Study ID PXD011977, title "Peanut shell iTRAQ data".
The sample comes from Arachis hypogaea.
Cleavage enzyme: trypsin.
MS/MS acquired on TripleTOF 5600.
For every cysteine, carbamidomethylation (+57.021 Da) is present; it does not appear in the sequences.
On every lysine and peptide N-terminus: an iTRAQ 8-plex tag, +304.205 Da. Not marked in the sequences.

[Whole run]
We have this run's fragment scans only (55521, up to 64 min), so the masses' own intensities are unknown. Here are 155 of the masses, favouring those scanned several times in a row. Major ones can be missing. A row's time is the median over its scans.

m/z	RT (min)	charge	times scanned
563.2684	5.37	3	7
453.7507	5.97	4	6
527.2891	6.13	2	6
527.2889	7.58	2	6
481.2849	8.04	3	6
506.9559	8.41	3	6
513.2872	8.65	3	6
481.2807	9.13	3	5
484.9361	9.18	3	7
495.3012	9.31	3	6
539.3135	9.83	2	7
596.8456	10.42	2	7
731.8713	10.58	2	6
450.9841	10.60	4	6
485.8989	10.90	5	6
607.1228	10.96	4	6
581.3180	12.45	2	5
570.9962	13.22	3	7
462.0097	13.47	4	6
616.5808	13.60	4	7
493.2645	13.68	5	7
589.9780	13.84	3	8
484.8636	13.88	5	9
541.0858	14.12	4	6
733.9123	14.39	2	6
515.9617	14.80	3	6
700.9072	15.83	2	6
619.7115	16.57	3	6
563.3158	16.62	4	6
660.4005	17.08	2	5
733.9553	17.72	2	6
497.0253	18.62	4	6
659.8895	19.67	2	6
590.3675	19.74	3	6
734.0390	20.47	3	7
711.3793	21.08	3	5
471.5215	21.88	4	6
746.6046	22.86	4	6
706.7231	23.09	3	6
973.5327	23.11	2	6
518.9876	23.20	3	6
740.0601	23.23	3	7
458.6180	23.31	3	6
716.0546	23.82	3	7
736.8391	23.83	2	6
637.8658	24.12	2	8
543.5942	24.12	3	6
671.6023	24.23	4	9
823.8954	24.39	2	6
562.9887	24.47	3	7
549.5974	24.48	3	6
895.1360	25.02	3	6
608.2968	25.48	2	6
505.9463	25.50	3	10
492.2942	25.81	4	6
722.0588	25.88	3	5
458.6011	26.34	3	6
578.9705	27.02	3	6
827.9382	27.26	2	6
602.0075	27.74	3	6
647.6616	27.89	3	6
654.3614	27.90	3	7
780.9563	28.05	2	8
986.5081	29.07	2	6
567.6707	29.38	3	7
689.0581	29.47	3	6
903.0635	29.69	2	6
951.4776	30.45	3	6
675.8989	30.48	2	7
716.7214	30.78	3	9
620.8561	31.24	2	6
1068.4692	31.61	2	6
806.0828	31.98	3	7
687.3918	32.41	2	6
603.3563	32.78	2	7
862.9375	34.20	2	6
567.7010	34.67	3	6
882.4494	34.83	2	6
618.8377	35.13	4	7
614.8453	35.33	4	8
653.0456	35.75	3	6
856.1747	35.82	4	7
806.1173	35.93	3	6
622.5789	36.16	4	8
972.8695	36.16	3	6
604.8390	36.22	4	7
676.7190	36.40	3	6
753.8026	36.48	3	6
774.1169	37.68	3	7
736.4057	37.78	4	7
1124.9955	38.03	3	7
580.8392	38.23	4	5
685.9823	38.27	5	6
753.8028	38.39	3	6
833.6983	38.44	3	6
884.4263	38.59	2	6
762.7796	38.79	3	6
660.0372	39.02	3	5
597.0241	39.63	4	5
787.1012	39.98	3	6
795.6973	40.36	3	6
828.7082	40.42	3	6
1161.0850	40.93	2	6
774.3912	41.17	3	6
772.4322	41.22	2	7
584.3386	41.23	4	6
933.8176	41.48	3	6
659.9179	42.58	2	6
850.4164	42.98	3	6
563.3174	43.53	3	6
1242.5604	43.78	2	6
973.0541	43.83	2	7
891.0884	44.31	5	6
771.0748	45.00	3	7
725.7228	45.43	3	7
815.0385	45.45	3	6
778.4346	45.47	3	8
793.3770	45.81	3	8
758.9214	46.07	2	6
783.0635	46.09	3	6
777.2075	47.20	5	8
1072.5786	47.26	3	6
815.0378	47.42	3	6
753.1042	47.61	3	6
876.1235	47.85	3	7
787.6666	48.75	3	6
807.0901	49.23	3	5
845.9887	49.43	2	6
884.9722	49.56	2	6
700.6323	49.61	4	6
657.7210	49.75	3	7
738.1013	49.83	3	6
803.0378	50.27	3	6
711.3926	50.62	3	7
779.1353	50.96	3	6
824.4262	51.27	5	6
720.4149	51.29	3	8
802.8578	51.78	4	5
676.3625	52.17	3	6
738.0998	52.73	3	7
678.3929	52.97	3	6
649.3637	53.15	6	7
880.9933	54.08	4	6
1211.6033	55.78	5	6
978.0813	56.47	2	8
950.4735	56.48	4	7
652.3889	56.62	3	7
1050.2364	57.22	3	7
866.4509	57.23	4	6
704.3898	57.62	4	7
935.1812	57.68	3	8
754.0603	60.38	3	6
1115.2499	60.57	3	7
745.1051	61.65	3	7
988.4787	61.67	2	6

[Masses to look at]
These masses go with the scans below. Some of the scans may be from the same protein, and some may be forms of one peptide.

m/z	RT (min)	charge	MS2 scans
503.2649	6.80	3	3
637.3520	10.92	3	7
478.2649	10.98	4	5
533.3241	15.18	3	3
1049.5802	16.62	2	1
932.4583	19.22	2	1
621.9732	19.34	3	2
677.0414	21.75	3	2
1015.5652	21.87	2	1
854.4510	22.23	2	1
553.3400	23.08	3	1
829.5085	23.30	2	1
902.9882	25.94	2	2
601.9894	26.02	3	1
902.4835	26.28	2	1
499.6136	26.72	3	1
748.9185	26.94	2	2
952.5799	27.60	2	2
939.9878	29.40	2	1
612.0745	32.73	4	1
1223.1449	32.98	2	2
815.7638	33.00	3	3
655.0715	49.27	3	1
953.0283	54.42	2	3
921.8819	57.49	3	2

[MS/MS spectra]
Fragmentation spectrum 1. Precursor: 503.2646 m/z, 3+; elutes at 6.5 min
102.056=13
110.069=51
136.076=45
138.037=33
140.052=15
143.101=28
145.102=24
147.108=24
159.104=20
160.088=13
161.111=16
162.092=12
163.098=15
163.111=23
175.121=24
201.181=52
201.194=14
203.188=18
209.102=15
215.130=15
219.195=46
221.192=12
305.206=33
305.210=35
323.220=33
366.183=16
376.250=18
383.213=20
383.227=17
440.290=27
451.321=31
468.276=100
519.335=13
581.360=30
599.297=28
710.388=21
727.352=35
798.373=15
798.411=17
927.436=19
Marked peaks:
* 175.121 = y1+
* 383.213 = y3+
* 599.297 = y5+
* 727.352 = y7+
* 798.373 = y8+
* 927.436 = y9+
* 468.276 = b1+
* 581.360 = b2+
* 366.183 = y3-NH3+
* 440.290 = a1+
* 102.056 = Imm-E
* 110.069 = Imm-H
* 136.076 = Imm-Y
Top hit: YIEAGASEHAR
Probability correct: 99%
Alternative assignments: none

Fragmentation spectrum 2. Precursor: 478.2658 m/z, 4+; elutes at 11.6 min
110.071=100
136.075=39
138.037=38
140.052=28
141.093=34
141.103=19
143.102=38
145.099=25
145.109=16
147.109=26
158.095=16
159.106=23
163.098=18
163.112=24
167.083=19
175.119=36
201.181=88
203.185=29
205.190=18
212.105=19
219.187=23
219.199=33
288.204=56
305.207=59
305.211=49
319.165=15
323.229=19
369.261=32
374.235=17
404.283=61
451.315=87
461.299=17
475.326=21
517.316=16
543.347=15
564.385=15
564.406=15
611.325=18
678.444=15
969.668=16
Marked peaks:
* 175.119 = y1+
* 288.204 = y2+
* 611.325 = y5+
* 404.283 = b1+
* 475.326 = b2+
* 158.095 = y1-NH3+
* 110.071 = Imm-H
* 305.211 = intact tag
Top hit: VATPAQAQEVHADLR
Probability correct: 90%
Alternative assignments: none

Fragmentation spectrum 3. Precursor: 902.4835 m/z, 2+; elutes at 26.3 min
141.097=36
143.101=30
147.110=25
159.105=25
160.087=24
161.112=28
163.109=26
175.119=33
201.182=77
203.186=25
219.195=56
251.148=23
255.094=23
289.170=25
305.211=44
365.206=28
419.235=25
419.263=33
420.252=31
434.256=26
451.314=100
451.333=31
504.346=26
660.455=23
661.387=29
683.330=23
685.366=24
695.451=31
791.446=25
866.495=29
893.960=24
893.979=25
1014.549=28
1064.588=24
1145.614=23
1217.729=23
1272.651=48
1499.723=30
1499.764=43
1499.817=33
Marked peaks:
* 175.119 = y1+
* 1014.549 = y8+
* 1272.651 = y10+
* 419.263 = b1+
* 661.387 = b3+
* 1145.614 = b7+
* 504.346 = a2+
* 893.960 = p-NH3++
Top hit: NLEENLQQLENR
Probability correct: 90%
Alternative assignments: none

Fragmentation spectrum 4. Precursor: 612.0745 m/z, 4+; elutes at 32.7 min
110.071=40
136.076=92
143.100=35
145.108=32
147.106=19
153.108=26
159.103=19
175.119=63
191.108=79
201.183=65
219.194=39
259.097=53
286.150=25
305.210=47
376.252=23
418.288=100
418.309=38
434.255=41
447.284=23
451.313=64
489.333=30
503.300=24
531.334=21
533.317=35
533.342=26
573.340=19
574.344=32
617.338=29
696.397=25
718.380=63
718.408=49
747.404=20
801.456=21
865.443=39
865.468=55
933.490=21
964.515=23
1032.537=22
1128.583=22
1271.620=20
Marked peaks:
* 175.119 = y1+
* 503.300 = y4+
* 617.338 = y5+
* 718.380 = y6+
* 865.443 = y7+
* 964.515 = y8+
* 1271.620 = y11+
* 418.288 = b1+
* 489.333 = b2+
* 718.408 = b4+
* 933.490 = b6+
* 286.150 = y2-NH3+
* 801.456 = b5-H2O+
* 136.076 = Imm-Y
* 305.210 = intact tag
Top hit: IANDTNAGLGSYVFTNSIQR
Probability correct: 99%
Alternative assignments: none

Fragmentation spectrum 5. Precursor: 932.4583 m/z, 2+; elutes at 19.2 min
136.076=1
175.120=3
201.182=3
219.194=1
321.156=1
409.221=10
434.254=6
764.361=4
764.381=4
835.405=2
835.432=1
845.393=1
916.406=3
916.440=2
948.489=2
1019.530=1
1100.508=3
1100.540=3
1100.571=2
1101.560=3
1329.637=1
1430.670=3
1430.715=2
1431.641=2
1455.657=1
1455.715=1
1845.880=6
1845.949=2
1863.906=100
Marked peaks:
* 175.120 = y1+
* 409.221 = y3+
* 845.393 = y7+
* 916.406 = y8+
* 1100.540 = y10+
* 1430.670 = y13+
* 434.254 = b1+
* 764.381 = b4+
* 835.405 = b5+
* 948.489 = b6+
* 1019.530 = b7+
* 1455.715 = b11+
* 321.156 = y2-NH3+
* 1863.906 = p+
* 136.076 = Imm-Y
Top hit: ETNDAIASAYDAYR
Probability correct: 99%
Alternative assignments: none

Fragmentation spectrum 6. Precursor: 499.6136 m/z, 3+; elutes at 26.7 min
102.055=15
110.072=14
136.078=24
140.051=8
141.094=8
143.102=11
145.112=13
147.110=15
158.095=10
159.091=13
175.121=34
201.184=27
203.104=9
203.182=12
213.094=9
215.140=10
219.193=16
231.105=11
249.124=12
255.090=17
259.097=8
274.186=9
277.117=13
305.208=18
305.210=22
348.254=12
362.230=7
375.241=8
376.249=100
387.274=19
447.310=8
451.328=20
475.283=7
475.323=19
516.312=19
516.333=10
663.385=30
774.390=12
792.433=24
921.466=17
Marked peaks:
* 175.121 = y1+
* 274.186 = y2+
* 387.274 = y3+
* 516.312 = y4+
* 663.385 = y5+
* 792.433 = y6+
* 921.466 = y7+
* 376.249 = b1+
* 475.323 = b2+
* 158.095 = y1-NH3+
* 348.254 = a1+
* 249.124 = internal-EF-CO
* 277.117 = internal-EF
* 102.055 = Imm-E
Top hit: AVTEEFELVR
Probability correct: 99%
Alternative assignments: none

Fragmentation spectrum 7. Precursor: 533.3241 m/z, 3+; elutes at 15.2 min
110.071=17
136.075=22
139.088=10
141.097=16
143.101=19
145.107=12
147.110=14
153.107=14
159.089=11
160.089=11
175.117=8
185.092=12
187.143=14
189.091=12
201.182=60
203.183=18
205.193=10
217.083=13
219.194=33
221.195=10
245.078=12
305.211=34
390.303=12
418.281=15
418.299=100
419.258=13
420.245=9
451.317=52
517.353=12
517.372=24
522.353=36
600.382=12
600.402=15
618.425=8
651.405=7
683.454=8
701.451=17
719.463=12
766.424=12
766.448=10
Marked peaks:
* 451.317 = y1+
* 522.353 = y2+
* 651.405 = y3+
* 766.424 = y4+
* 418.299 = b1+
* 517.372 = b2+
* 618.425 = b3+
* 719.463 = b4+
* 600.402 = b3-H2O+
* 701.451 = b4-H2O+
* 390.303 = a1+
* 305.211 = intact tag
Top hit: IVTTLN[Deamidated]EAK
Probability correct: 98%
Alternative assignments: none

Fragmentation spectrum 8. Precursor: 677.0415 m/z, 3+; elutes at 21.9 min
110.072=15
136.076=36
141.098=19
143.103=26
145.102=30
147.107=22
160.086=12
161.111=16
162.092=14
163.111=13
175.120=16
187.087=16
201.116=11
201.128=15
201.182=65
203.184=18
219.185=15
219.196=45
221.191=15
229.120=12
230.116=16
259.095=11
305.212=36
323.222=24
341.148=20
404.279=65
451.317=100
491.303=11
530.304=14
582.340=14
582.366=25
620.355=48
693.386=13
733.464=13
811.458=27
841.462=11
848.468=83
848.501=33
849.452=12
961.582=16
Marked peaks:
* 451.317 = y1+
* 582.366 = y2+
* 811.458 = y4+
* 404.279 = b1+
* 491.303 = b2+
* 620.355 = b3+
* 848.468 = b5+
* 693.386 = y3-NH3+
* 305.212 = intact tag
Top hit: VSELDLQETQMK
Probability correct: 99%
Alternative assignments: none

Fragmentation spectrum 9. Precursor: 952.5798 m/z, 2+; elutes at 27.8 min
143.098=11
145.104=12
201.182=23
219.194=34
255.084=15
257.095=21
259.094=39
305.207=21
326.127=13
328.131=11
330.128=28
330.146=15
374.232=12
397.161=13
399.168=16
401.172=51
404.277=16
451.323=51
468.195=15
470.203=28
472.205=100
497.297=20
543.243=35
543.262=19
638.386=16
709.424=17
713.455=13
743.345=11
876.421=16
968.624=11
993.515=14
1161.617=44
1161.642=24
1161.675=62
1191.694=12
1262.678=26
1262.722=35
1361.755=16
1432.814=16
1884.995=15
Marked peaks:
* 451.323 = y1+
* 713.455 = y3+
* 968.624 = y6+
* 638.386 = b3+
* 709.424 = b4+
Top hit: SFVAVQGVVYVK
Probability correct: 90%
Alternative assignments: none

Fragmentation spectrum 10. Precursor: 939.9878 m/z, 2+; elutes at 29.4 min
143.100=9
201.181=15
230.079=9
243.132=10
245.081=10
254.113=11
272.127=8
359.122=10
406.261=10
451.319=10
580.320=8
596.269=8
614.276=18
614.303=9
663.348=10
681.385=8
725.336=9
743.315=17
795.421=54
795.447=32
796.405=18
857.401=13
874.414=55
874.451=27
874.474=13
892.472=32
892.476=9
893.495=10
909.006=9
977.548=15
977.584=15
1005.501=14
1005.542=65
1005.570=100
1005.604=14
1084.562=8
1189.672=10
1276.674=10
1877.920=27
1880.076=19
Marked peaks:
* 874.414 = y8+
* 1084.562 = y10+
* 406.261 = b1+
* 580.320 = b3+
* 681.385 = b4+
* 795.421 = b5+
* 892.472 = b6+
* 1005.542 = b7+
* 1276.674 = b10+
* 243.132 = y2-H2O+
* 857.401 = y8-NH3+
* 874.451 = b6-H2O+
* 254.113 = internal-PSS-H2O
* 272.127 = internal-PSS
* 359.122 = internal-NDE
* 614.276 = internal-PSSLND
Top hit: TSSTNPLPSSLNDEL
Probability correct: 99%
Alternative assignments: none

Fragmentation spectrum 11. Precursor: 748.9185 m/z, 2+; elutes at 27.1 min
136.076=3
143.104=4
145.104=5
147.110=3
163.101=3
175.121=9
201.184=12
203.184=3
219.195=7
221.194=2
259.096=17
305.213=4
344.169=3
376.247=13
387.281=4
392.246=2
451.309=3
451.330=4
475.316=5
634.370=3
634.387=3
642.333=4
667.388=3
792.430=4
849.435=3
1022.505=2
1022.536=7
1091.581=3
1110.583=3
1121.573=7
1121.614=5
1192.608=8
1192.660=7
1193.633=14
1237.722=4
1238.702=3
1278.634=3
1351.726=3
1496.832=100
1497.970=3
Same neutral mass as scan 6, at another charge and at about the same time. Recurring here: that scan's b1+, b2+, y1+ and y6+.
Marked peaks:
* 175.121 = y1+
* 792.430 = y6+
* 1022.505 = y8+
* 1121.573 = y9+
* 376.247 = b1+
* 475.316 = b2+
* 1110.583 = b7+
* 305.213 = intact tag
Top hit: AVTEEFELVR
Probability correct: 90%
Alternative assignments: none

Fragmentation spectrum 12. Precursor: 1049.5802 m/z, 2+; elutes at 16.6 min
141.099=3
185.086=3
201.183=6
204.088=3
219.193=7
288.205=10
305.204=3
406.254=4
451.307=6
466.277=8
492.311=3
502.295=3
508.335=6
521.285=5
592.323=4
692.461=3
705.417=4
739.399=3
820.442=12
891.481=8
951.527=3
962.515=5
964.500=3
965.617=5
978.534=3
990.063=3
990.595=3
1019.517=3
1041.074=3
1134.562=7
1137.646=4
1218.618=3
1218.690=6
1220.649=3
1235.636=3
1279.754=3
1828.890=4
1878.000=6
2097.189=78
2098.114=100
Marked peaks:
* 508.335 = y2+
* 692.461 = y4+
* 406.254 = b1+
* 521.285 = b2+
* 592.323 = b3+
* 705.417 = b4+
* 820.442 = b5+
* 891.481 = b6+
* 962.515 = b7+
* 1019.517 = b8+
* 1041.074 = p-NH3++
Top hit: TDALDAAGNTTAAIGK
Probability correct: 99%
Alternative assignments: none

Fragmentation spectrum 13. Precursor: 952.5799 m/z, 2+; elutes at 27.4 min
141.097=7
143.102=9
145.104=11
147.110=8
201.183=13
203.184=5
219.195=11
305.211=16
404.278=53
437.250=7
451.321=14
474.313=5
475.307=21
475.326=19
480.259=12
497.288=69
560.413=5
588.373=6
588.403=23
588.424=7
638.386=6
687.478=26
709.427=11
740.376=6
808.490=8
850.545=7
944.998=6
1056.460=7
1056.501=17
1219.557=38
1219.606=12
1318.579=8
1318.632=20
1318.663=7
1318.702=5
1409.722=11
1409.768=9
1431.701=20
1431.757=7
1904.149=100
Same precursor as scan 9 and at about the same time. The peaks in common include that scan's b3+, b4+ and y1+.
Marked peaks:
* 451.321 = y1+
* 638.386 = b3+
* 709.427 = b4+
* 808.490 = b5+
* 1904.149 = p+
* 305.211 = intact tag
Top hit: SFVAVQGVVYVK
Probability correct: 90%
Alternative assignments: none

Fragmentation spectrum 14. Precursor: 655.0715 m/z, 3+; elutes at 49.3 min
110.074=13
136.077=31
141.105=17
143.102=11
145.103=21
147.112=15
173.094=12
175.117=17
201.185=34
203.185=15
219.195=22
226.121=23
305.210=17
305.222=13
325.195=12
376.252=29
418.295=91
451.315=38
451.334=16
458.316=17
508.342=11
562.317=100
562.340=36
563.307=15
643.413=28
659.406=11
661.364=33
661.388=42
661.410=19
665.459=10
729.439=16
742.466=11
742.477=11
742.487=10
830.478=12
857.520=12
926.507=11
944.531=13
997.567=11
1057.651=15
Marked peaks:
* 451.315 = y1+
* 665.459 = y3+
* 418.295 = b1+
* 643.413 = b3+
* 742.477 = b4+
Top hit: LPQVVSEIGATIK
Probability correct: 90%
Alternative assignments: none

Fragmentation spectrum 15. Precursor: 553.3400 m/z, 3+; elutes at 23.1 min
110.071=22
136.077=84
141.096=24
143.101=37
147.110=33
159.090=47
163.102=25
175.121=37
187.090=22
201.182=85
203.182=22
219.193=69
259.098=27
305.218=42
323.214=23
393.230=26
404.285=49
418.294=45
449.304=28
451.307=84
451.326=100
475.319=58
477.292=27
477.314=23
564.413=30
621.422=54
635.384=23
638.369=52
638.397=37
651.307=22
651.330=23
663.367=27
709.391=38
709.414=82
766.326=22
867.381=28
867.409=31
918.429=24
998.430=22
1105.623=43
Marked peaks:
* 451.326 = y1+
* 564.413 = y2+
* 621.422 = y3+
* 404.285 = b1+
* 475.319 = b2+
* 638.369 = b3+
* 709.414 = b4+
* 136.077 = Imm-Y
Top hit: VAYALSQGLK
Probability correct: 99%
Alternative assignments: none

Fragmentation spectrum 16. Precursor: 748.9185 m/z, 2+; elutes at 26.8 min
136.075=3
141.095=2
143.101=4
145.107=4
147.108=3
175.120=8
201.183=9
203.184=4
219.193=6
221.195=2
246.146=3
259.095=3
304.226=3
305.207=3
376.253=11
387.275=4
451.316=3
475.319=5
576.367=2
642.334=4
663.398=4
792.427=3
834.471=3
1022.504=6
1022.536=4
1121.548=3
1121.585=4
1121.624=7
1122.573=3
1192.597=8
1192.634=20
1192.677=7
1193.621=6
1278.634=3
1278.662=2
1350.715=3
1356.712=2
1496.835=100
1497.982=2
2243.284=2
Same precursor as scan 11 and at about the same time. Recurring here: that scan's b1+, b2+, y1+, y6+, y8+ and y9+.
Marked peaks:
* 175.120 = y1+
* 387.275 = y3+
* 792.427 = y6+
* 1022.504 = y8+
* 1121.585 = y9+
* 376.253 = b1+
* 475.319 = b2+
* 576.367 = b3+
* 1496.835 = p+
Top hit: AVTEEFELVR
Probability correct: 99%
Alternative assignments: none

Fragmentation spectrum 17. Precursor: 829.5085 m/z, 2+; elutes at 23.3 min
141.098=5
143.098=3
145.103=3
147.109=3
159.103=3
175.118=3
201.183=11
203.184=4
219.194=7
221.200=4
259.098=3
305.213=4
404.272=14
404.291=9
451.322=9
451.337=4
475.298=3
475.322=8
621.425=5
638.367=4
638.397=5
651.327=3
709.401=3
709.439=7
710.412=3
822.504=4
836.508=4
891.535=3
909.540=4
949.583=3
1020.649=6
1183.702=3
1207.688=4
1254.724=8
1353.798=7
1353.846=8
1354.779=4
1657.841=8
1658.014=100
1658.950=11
The same neutral mass as scan 15, in a different charge state and at about the same time. The peaks in common include that scan's b2+, y1+ and y3+.
Marked peaks:
* 451.322 = y1+
* 621.425 = y3+
* 836.508 = y5+
* 949.583 = y6+
* 475.298 = y6++
* 1020.649 = y7+
* 1183.702 = y8+
* 1254.724 = y9+
* 475.322 = b2+
* 822.504 = b5+
* 909.540 = b6+
* 1207.688 = b9+
* 891.535 = b6-H2O+
* 1658.014 = p+
* 305.213 = intact tag
Top hit: VAYALSQGLK
Probability correct: 99%
Alternative assignments: none

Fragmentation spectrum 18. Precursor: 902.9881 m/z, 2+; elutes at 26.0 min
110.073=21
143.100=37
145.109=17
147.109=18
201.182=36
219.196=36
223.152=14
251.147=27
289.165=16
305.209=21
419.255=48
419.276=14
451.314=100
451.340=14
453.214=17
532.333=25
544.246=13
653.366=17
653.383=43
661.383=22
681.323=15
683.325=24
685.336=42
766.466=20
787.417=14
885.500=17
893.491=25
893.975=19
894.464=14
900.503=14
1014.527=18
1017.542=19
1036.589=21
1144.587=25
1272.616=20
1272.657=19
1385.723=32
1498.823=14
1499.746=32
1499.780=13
Marked peaks:
* 289.165 = y2+
* 787.417 = y6+
* 900.503 = y7+
* 1014.527 = y8+
* 1272.616 = y10+
* 1385.723 = y11+
* 419.255 = b1+
* 532.333 = b2+
* 661.383 = b3+
* 1017.542 = b6+
* 893.491 = p-H2O++
* 893.975 = p-NH3++
Top hit: NLEENLQQLENR with an M+1 precursor
Probability correct: 99%
Alternative assignments: none

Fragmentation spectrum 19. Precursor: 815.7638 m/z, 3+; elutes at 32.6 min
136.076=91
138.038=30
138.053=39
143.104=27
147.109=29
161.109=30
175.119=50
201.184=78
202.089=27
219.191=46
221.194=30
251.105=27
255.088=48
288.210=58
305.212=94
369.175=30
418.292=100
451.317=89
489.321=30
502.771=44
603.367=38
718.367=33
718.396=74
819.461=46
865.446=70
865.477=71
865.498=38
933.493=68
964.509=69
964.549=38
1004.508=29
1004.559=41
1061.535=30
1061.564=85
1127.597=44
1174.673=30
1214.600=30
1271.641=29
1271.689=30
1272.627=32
The same neutral mass as scan 4, at another charge and at about the same time. The peaks in common include scan 4's b1+, b4+, b6+, y1+, y7+, y8+ and y11+.
Marked peaks:
* 175.119 = y1+
* 865.446 = y7+
* 964.509 = y8+
* 1127.597 = y9+
* 1214.600 = y10+
* 1271.641 = y11+
* 418.292 = b1+
* 603.367 = b3+
* 718.396 = b4+
* 819.461 = b5+
* 933.493 = b6+
* 1061.564 = b8+
* 136.076 = Imm-Y
* 305.212 = intact tag
Top hit: IANDTNAGLGSYVFTNSIQR
Probability correct: 99%
Alternative assignments: none

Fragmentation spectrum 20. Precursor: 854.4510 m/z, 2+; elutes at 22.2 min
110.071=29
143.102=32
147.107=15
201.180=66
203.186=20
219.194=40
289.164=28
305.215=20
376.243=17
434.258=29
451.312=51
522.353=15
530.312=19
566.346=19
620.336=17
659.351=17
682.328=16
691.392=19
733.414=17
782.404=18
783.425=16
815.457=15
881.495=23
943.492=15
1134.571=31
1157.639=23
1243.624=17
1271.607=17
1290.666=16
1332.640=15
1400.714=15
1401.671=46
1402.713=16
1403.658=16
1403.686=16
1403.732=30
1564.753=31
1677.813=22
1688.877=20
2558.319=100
Marked peaks:
* 289.164 = y2+
* 659.351 = y6+
* 1332.640 = y13+
* 376.243 = b1+
* 305.215 = intact tag
Top hit: ATAESVADAIADNR
Probability correct: 60%
Alternative assignments: another sequence or form 40%

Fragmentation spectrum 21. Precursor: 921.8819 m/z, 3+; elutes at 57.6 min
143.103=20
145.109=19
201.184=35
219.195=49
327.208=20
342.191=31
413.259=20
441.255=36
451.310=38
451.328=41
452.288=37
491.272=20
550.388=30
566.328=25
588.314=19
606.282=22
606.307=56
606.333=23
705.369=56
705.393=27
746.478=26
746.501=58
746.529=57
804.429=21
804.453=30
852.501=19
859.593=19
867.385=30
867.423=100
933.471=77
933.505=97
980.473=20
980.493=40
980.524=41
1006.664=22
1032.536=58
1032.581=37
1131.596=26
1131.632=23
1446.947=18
Marked peaks:
* 451.310 = y1+
* 550.388 = y2+
* 746.501 = y4+
* 859.593 = y5+
* 1006.664 = y6+
* 491.272 = b2+
* 606.307 = b3+
* 705.369 = b4+
* 804.429 = b5+
* 933.471 = b6+
* 1032.536 = b7+
* 1131.632 = b8+
* 588.314 = internal-PPFVF
Top hit: GEDVVEVVVSPPFVFLPVVK
Probability correct: 99%
Alternative assignments: none

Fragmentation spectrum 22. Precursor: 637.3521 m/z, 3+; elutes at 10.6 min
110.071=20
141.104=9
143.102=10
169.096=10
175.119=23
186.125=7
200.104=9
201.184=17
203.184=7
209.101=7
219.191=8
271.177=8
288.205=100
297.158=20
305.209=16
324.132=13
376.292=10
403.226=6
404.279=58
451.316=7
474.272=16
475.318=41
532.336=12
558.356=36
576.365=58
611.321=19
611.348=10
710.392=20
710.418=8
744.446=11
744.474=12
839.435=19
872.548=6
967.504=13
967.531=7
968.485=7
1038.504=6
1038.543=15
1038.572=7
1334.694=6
The same neutral mass as scan 2, at another charge. Recurring here: that scan's b1+, b2+, y1+, y2+ and y5+.
Marked peaks:
* 175.119 = y1+
* 288.205 = y2+
* 403.226 = y3+
* 474.272 = y4+
* 611.321 = y5+
* 710.392 = y6+
* 839.435 = y7+
* 967.504 = y8+
* 1038.543 = y9+
* 1334.694 = y12+
* 404.279 = b1+
* 475.318 = b2+
* 576.365 = b3+
* 744.446 = b5+
* 271.177 = y2-NH3+
* 297.158 = y5-H2O++
* 558.356 = b3-H2O+
* 376.292 = a1+
* 141.104 = internal-PA-CO
* 169.096 = internal-PA
* 200.104 = internal-AQ
* 209.101 = internal-HA
* 324.132 = internal-HAD
* 110.071 = Imm-H
* 305.209 = intact tag
Top hit: VATPAQAQEVHADLR
Probability correct: 99%
Alternative assignments: none

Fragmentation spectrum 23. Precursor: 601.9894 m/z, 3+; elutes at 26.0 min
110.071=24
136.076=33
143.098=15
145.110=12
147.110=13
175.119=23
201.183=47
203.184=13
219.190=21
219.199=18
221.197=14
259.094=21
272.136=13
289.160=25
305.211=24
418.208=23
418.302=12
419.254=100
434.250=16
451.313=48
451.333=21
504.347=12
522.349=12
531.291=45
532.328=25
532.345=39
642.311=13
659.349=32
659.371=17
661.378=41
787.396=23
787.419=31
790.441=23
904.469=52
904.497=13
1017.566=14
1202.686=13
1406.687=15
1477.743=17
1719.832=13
The same neutral mass as scan 3, at another charge and at about the same time. Recurring here: scan 3's b1+, b3+ and y1+.
Marked peaks:
* 175.119 = y1+
* 289.160 = y2+
* 418.208 = y3+
* 531.291 = y4+
* 659.349 = y5+
* 787.396 = y6+
* 419.254 = b1+
* 532.345 = b2+
* 661.378 = b3+
* 904.469 = b5+
* 1017.566 = b6+
* 272.136 = y2-NH3+
* 642.311 = y5-NH3+
* 504.347 = a2+
* 259.094 = internal-EE
* 305.211 = intact tag
Top hit: NLEENLQQLENR
Probability correct: 99%
Alternative assignments: none

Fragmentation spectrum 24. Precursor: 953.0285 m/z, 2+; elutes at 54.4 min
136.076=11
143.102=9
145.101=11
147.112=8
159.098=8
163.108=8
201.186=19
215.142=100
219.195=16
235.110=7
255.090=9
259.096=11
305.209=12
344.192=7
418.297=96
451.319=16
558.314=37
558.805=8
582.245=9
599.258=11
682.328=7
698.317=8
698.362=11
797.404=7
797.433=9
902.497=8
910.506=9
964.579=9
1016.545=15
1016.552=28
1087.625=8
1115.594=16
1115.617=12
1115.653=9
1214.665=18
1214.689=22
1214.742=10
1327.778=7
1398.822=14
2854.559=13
Marked peaks:
* 215.142 = y2+
* 418.297 = b1+
* 902.497 = b5+
* 1016.545 = b6+
* 1115.617 = b7+
* 1214.689 = b8+
* 1327.778 = b9+
* 1398.822 = b10+
* 1087.625 = a7+
* 235.110 = internal-AY
* 599.258 = internal-PSWNN
* 136.076 = Imm-Y
Top hit: IPSWNNVVLAYEPV
Probability correct: 99%
Alternative assignments: none

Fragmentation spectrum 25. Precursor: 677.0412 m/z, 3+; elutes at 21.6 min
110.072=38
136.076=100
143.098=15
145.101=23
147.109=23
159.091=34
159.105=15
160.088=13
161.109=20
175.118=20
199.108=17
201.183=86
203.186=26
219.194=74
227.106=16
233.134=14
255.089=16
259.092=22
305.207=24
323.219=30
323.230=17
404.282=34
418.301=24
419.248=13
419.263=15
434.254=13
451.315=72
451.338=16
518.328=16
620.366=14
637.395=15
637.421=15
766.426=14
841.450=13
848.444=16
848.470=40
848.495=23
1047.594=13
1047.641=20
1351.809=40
Same precursor as scan 8 and at about the same time. Shared peaks include scan 8's b1+, b3+, b5+ and y1+.
Marked peaks:
* 451.315 = y1+
* 404.282 = b1+
* 620.366 = b3+
* 848.470 = b5+
Top hit: VSELDLQETQMK
Probability correct: 90%
Alternative assignments: none

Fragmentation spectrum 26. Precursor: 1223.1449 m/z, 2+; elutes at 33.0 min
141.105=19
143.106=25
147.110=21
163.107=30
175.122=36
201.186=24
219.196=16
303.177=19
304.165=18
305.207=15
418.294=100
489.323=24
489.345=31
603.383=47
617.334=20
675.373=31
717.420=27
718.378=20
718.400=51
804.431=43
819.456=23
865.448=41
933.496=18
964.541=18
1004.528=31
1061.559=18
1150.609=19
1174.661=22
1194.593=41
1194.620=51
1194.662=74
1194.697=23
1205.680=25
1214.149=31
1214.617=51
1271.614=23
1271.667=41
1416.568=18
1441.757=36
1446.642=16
Same neutral mass as scan 19, at another charge and at about the same time. The peaks in common include that scan's b4+, b5+, b6+, b8+, y1+, y7+, y10+ and y11+.
Marked peaks:
* 175.122 = y1+
* 303.177 = y2+
* 617.334 = y5+
* 718.378 = y6+
* 865.448 = y7+
* 1214.617 = y10+
* 1271.614 = y11+
* 1441.757 = y13+
* 418.294 = b1+
* 603.383 = b3+
* 718.400 = b4+
* 819.456 = b5+
* 933.496 = b6+
* 1004.528 = b7+
* 1061.559 = b8+
* 1214.149 = p-H2O++
Top hit: IANDTNAGLGSYVFTNSIQR
Probability correct: 99%
Alternative assignments: none

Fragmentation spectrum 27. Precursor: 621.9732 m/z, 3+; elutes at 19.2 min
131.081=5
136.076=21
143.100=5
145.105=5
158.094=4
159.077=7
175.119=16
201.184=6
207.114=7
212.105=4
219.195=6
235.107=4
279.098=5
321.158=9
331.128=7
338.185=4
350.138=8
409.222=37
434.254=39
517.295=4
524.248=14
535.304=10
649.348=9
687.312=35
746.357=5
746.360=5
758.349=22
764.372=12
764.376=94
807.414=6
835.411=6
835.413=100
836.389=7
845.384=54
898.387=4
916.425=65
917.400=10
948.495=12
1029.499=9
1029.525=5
The same neutral mass as scan 5, in a different charge state and at about the same time. Shared peaks include that scan's b1+, b4+, b5+, b6+, y1+, y3+, y7+ and y8+.
Marked peaks:
* 175.119 = y1+
* 338.185 = y2+
* 409.222 = y3+
* 524.248 = y4+
* 687.312 = y5+
* 758.349 = y6+
* 845.384 = y7+
* 916.425 = y8+
* 1029.499 = y9+
* 434.254 = b1+
* 535.304 = b2+
* 649.348 = b3+
* 764.372 = b4+
* 835.411 = b5+
* 948.495 = b6+
* 158.094 = y1-NH3+
* 321.158 = y2-NH3+
* 517.295 = b2-H2O+
* 746.360 = b4-H2O+
* 807.414 = a5+
* 131.081 = internal-AS-CO
* 159.077 = internal-AS
* 207.114 = internal-AY-CO
* 235.107 = internal-AY
* 279.098 = internal-YD
* 331.128 = internal-TND
* 350.138 = internal-AYD
* 136.076 = Imm-Y
Top hit: ETNDAIASAYDAYR
Probability correct: 99%
Alternative assignments: none

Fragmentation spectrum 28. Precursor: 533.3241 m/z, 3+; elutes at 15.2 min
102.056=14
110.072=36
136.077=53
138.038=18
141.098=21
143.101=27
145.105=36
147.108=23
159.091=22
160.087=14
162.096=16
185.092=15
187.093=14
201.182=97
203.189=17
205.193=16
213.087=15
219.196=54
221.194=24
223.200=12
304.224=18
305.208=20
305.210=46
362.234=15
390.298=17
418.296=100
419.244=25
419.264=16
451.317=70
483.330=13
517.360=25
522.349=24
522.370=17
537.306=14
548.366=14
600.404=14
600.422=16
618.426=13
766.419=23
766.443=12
Same precursor as scan 7 and at about the same time. The peaks in common include that scan's b1+, b2+, y1+, y2+ and y4+.
Marked peaks:
* 451.317 = y1+
* 522.349 = y2+
* 766.419 = y4+
* 418.296 = b1+
* 517.360 = b2+
* 600.404 = b3-H2O+
* 390.298 = a1+
* 305.210 = intact tag
Top hit: IVTTLN[Deamidated]EAK
Probability correct: 98%
Alternative assignments: none

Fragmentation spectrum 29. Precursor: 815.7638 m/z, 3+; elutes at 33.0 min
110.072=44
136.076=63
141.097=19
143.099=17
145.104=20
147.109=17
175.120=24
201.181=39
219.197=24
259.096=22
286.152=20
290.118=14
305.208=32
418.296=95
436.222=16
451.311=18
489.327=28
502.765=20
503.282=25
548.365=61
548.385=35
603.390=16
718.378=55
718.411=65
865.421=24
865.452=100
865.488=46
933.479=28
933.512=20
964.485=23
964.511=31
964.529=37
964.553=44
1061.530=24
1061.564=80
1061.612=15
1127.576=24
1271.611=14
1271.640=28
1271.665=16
The same precursor as scan 19 and at about the same time. Shared peaks include that scan's b4+, b6+, b8+, y1+, y7+, y8+, y9+ and y11+.
Marked peaks:
* 175.120 = y1+
* 718.378 = y6+
* 865.452 = y7+
* 964.529 = y8+
* 1127.576 = y9+
* 1271.640 = y11+
* 418.296 = b1+
* 489.327 = b2+
* 718.411 = b4+
* 933.479 = b6+
* 1061.564 = b8+
* 286.152 = y2-NH3+
* 136.076 = Imm-Y
Top hit: IANDTNAGLGSYVFTNSIQR
Probability correct: 99%
Alternative assignments: none

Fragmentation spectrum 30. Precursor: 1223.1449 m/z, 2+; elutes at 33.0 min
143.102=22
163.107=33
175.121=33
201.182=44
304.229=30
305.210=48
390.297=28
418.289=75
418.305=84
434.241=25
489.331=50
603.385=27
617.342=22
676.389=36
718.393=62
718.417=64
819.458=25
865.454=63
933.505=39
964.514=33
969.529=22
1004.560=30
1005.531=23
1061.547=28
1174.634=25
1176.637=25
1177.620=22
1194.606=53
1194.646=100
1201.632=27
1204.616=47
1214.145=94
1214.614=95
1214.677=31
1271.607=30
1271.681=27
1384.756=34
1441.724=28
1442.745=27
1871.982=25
The same precursor as scan 26 and at about the same time. The peaks in common include scan 26's b4+, b5+, b6+, b8+, y1+, y5+, y7+ and y10+.
Marked peaks:
* 175.121 = y1+
* 617.342 = y5+
* 865.454 = y7+
* 964.514 = y8+
* 1214.614 = y10+
* 1441.724 = y13+
* 418.289 = b1+
* 489.331 = b2+
* 603.385 = b3+
* 718.393 = b4+
* 819.458 = b5+
* 933.505 = b6+
* 1061.547 = b8+
* 1174.634 = b9+
* 390.297 = a1+
* 1214.145 = p-H2O++
* 305.210 = intact tag
Top hit: IANDTNAGLGSYVFTNSIQR
Probability correct: 98%
Alternative assignments: none

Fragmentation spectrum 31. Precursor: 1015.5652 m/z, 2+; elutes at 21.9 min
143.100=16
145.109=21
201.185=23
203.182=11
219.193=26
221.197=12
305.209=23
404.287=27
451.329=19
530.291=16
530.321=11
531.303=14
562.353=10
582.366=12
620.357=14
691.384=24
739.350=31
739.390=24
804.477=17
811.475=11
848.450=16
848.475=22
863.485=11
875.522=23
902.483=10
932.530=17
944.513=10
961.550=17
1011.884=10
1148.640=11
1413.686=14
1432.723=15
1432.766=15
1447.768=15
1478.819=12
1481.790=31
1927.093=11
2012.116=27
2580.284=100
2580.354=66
Marked peaks:
* 451.329 = y1+
* 582.366 = y2+
* 811.475 = y4+
* 404.287 = b1+
* 620.357 = b3+
* 848.475 = b5+
* 961.550 = b6+
* 1447.768 = b10+
Top hit: VSELDLQETQMK with an M+1 precursor
Probability correct: 90%
Alternative assignments: none

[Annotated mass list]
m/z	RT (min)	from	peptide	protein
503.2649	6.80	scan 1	YIEAGASEHAR	H(+)-exporting diphosphatase (A0A445BQJ6)
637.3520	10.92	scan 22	VATPAQAQEVHADLR	Triosephosphate isomerase (A0A445BVJ1)
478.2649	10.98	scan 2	VATPAQAQEVHADLR	Triosephosphate isomerase (A0A445BVJ1)
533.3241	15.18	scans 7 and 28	IVTTLN[Deamidated]EAK	Triosephosphate isomerase (A0A445BVJ1)
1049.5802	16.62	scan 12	TDALDAAGNTTAAIGK	H(+)-exporting diphosphatase (A0A445BQJ6)
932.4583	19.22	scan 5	ETNDAIASAYDAYR	Succinate-semialdehyde dehydrogenase (A0A445CEU3)
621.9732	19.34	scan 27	ETNDAIASAYDAYR	Succinate-semialdehyde dehydrogenase (A0A445CEU3)
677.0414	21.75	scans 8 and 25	VSELDLQETQMK	Structural maintenance of chromosomes protein (A0A445AEY8)
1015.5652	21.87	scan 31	VSELDLQETQMK with an M+1 precursor	Structural maintenance of chromosomes protein (A0A445AEY8)
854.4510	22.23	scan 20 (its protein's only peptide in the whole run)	ATAESVADAIADNR (uncertain)	AtTam37 zinc finger domain-containing protein (A0A444Y473), if the peptide is right (rests on one peptide)
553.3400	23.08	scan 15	VAYALSQGLK	Triosephosphate isomerase (A0A445BVJ1)
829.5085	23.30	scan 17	VAYALSQGLK	Triosephosphate isomerase (A0A445BVJ1)
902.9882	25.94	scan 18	NLEENLQQLENR with an M+1 precursor	Structural maintenance of chromosomes protein (A0A445AEY8)
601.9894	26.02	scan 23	NLEENLQQLENR	Structural maintenance of chromosomes protein (A0A445AEY8)
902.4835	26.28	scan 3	NLEENLQQLENR	Structural maintenance of chromosomes protein (A0A445AEY8)
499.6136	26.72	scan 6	AVTEEFELVR	Structural maintenance of chromosomes protein (A0A445AEY8)
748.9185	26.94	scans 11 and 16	AVTEEFELVR	Structural maintenance of chromosomes protein (A0A445AEY8)
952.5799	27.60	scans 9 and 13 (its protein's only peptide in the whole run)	SFVAVQGVVYVK	Pistil-specific extensin-like protein (A0A444ZWM9) (rests on one peptide)
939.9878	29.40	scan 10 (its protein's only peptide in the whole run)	TSSTNPLPSSLNDEL	Vignain (A0A445EQV5) (rests on one peptide)
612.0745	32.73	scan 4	IANDTNAGLGSYVFTNSIQR	Succinate-semialdehyde dehydrogenase (A0A445CEU3)
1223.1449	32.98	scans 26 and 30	IANDTNAGLGSYVFTNSIQR	Succinate-semialdehyde dehydrogenase (A0A445CEU3)
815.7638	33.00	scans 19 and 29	IANDTNAGLGSYVFTNSIQR	Succinate-semialdehyde dehydrogenase (A0A445CEU3)
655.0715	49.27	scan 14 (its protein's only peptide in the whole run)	LPQVVSEIGATIK	Uncharacterized protein (A0A444YL17) (rests on one peptide)
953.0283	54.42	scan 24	IPSWNNVVLAYEPV	Triosephosphate isomerase (A0A445BVJ1)
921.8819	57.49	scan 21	GEDVVEVVVSPPFVFLPVVK	Triosephosphate isomerase (A0A445BVJ1)

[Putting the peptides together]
- Scans 1 and 12: 2 peptides of H(+)-exporting diphosphatase (Ahy_A09g046664, A0A445BQJ6). These scans cover residues 532-547 and 702-712 of its 772 residues.
- Scans 2, 7, 15, 17, 21, 22, 24 and 28: 5 peptides of Triosephosphate isomerase (Ahy_A08g039181, A0A445BVJ1). These scans cover residues 23-31, 34-53, 114-123, 155-168 and 176-190 of its 253 residues.
- Scans 3, 6, 8, 11, 16, 18, 23, 25 and 31: 3 peptides of Structural maintenance of chromosomes protein (Ahy_B02g058606, A0A445AEY8). These scans cover residues 422-445 and 1030-1039 of its 1231 residues.
- Scans 4, 5, 19, 26, 27, 29 and 30: 2 peptides of Succinate-semialdehyde dehydrogenase (Ahy_A07g035935, A0A445CEU3). These scans cover residues 102-115 and 459-478 of its 539 residues.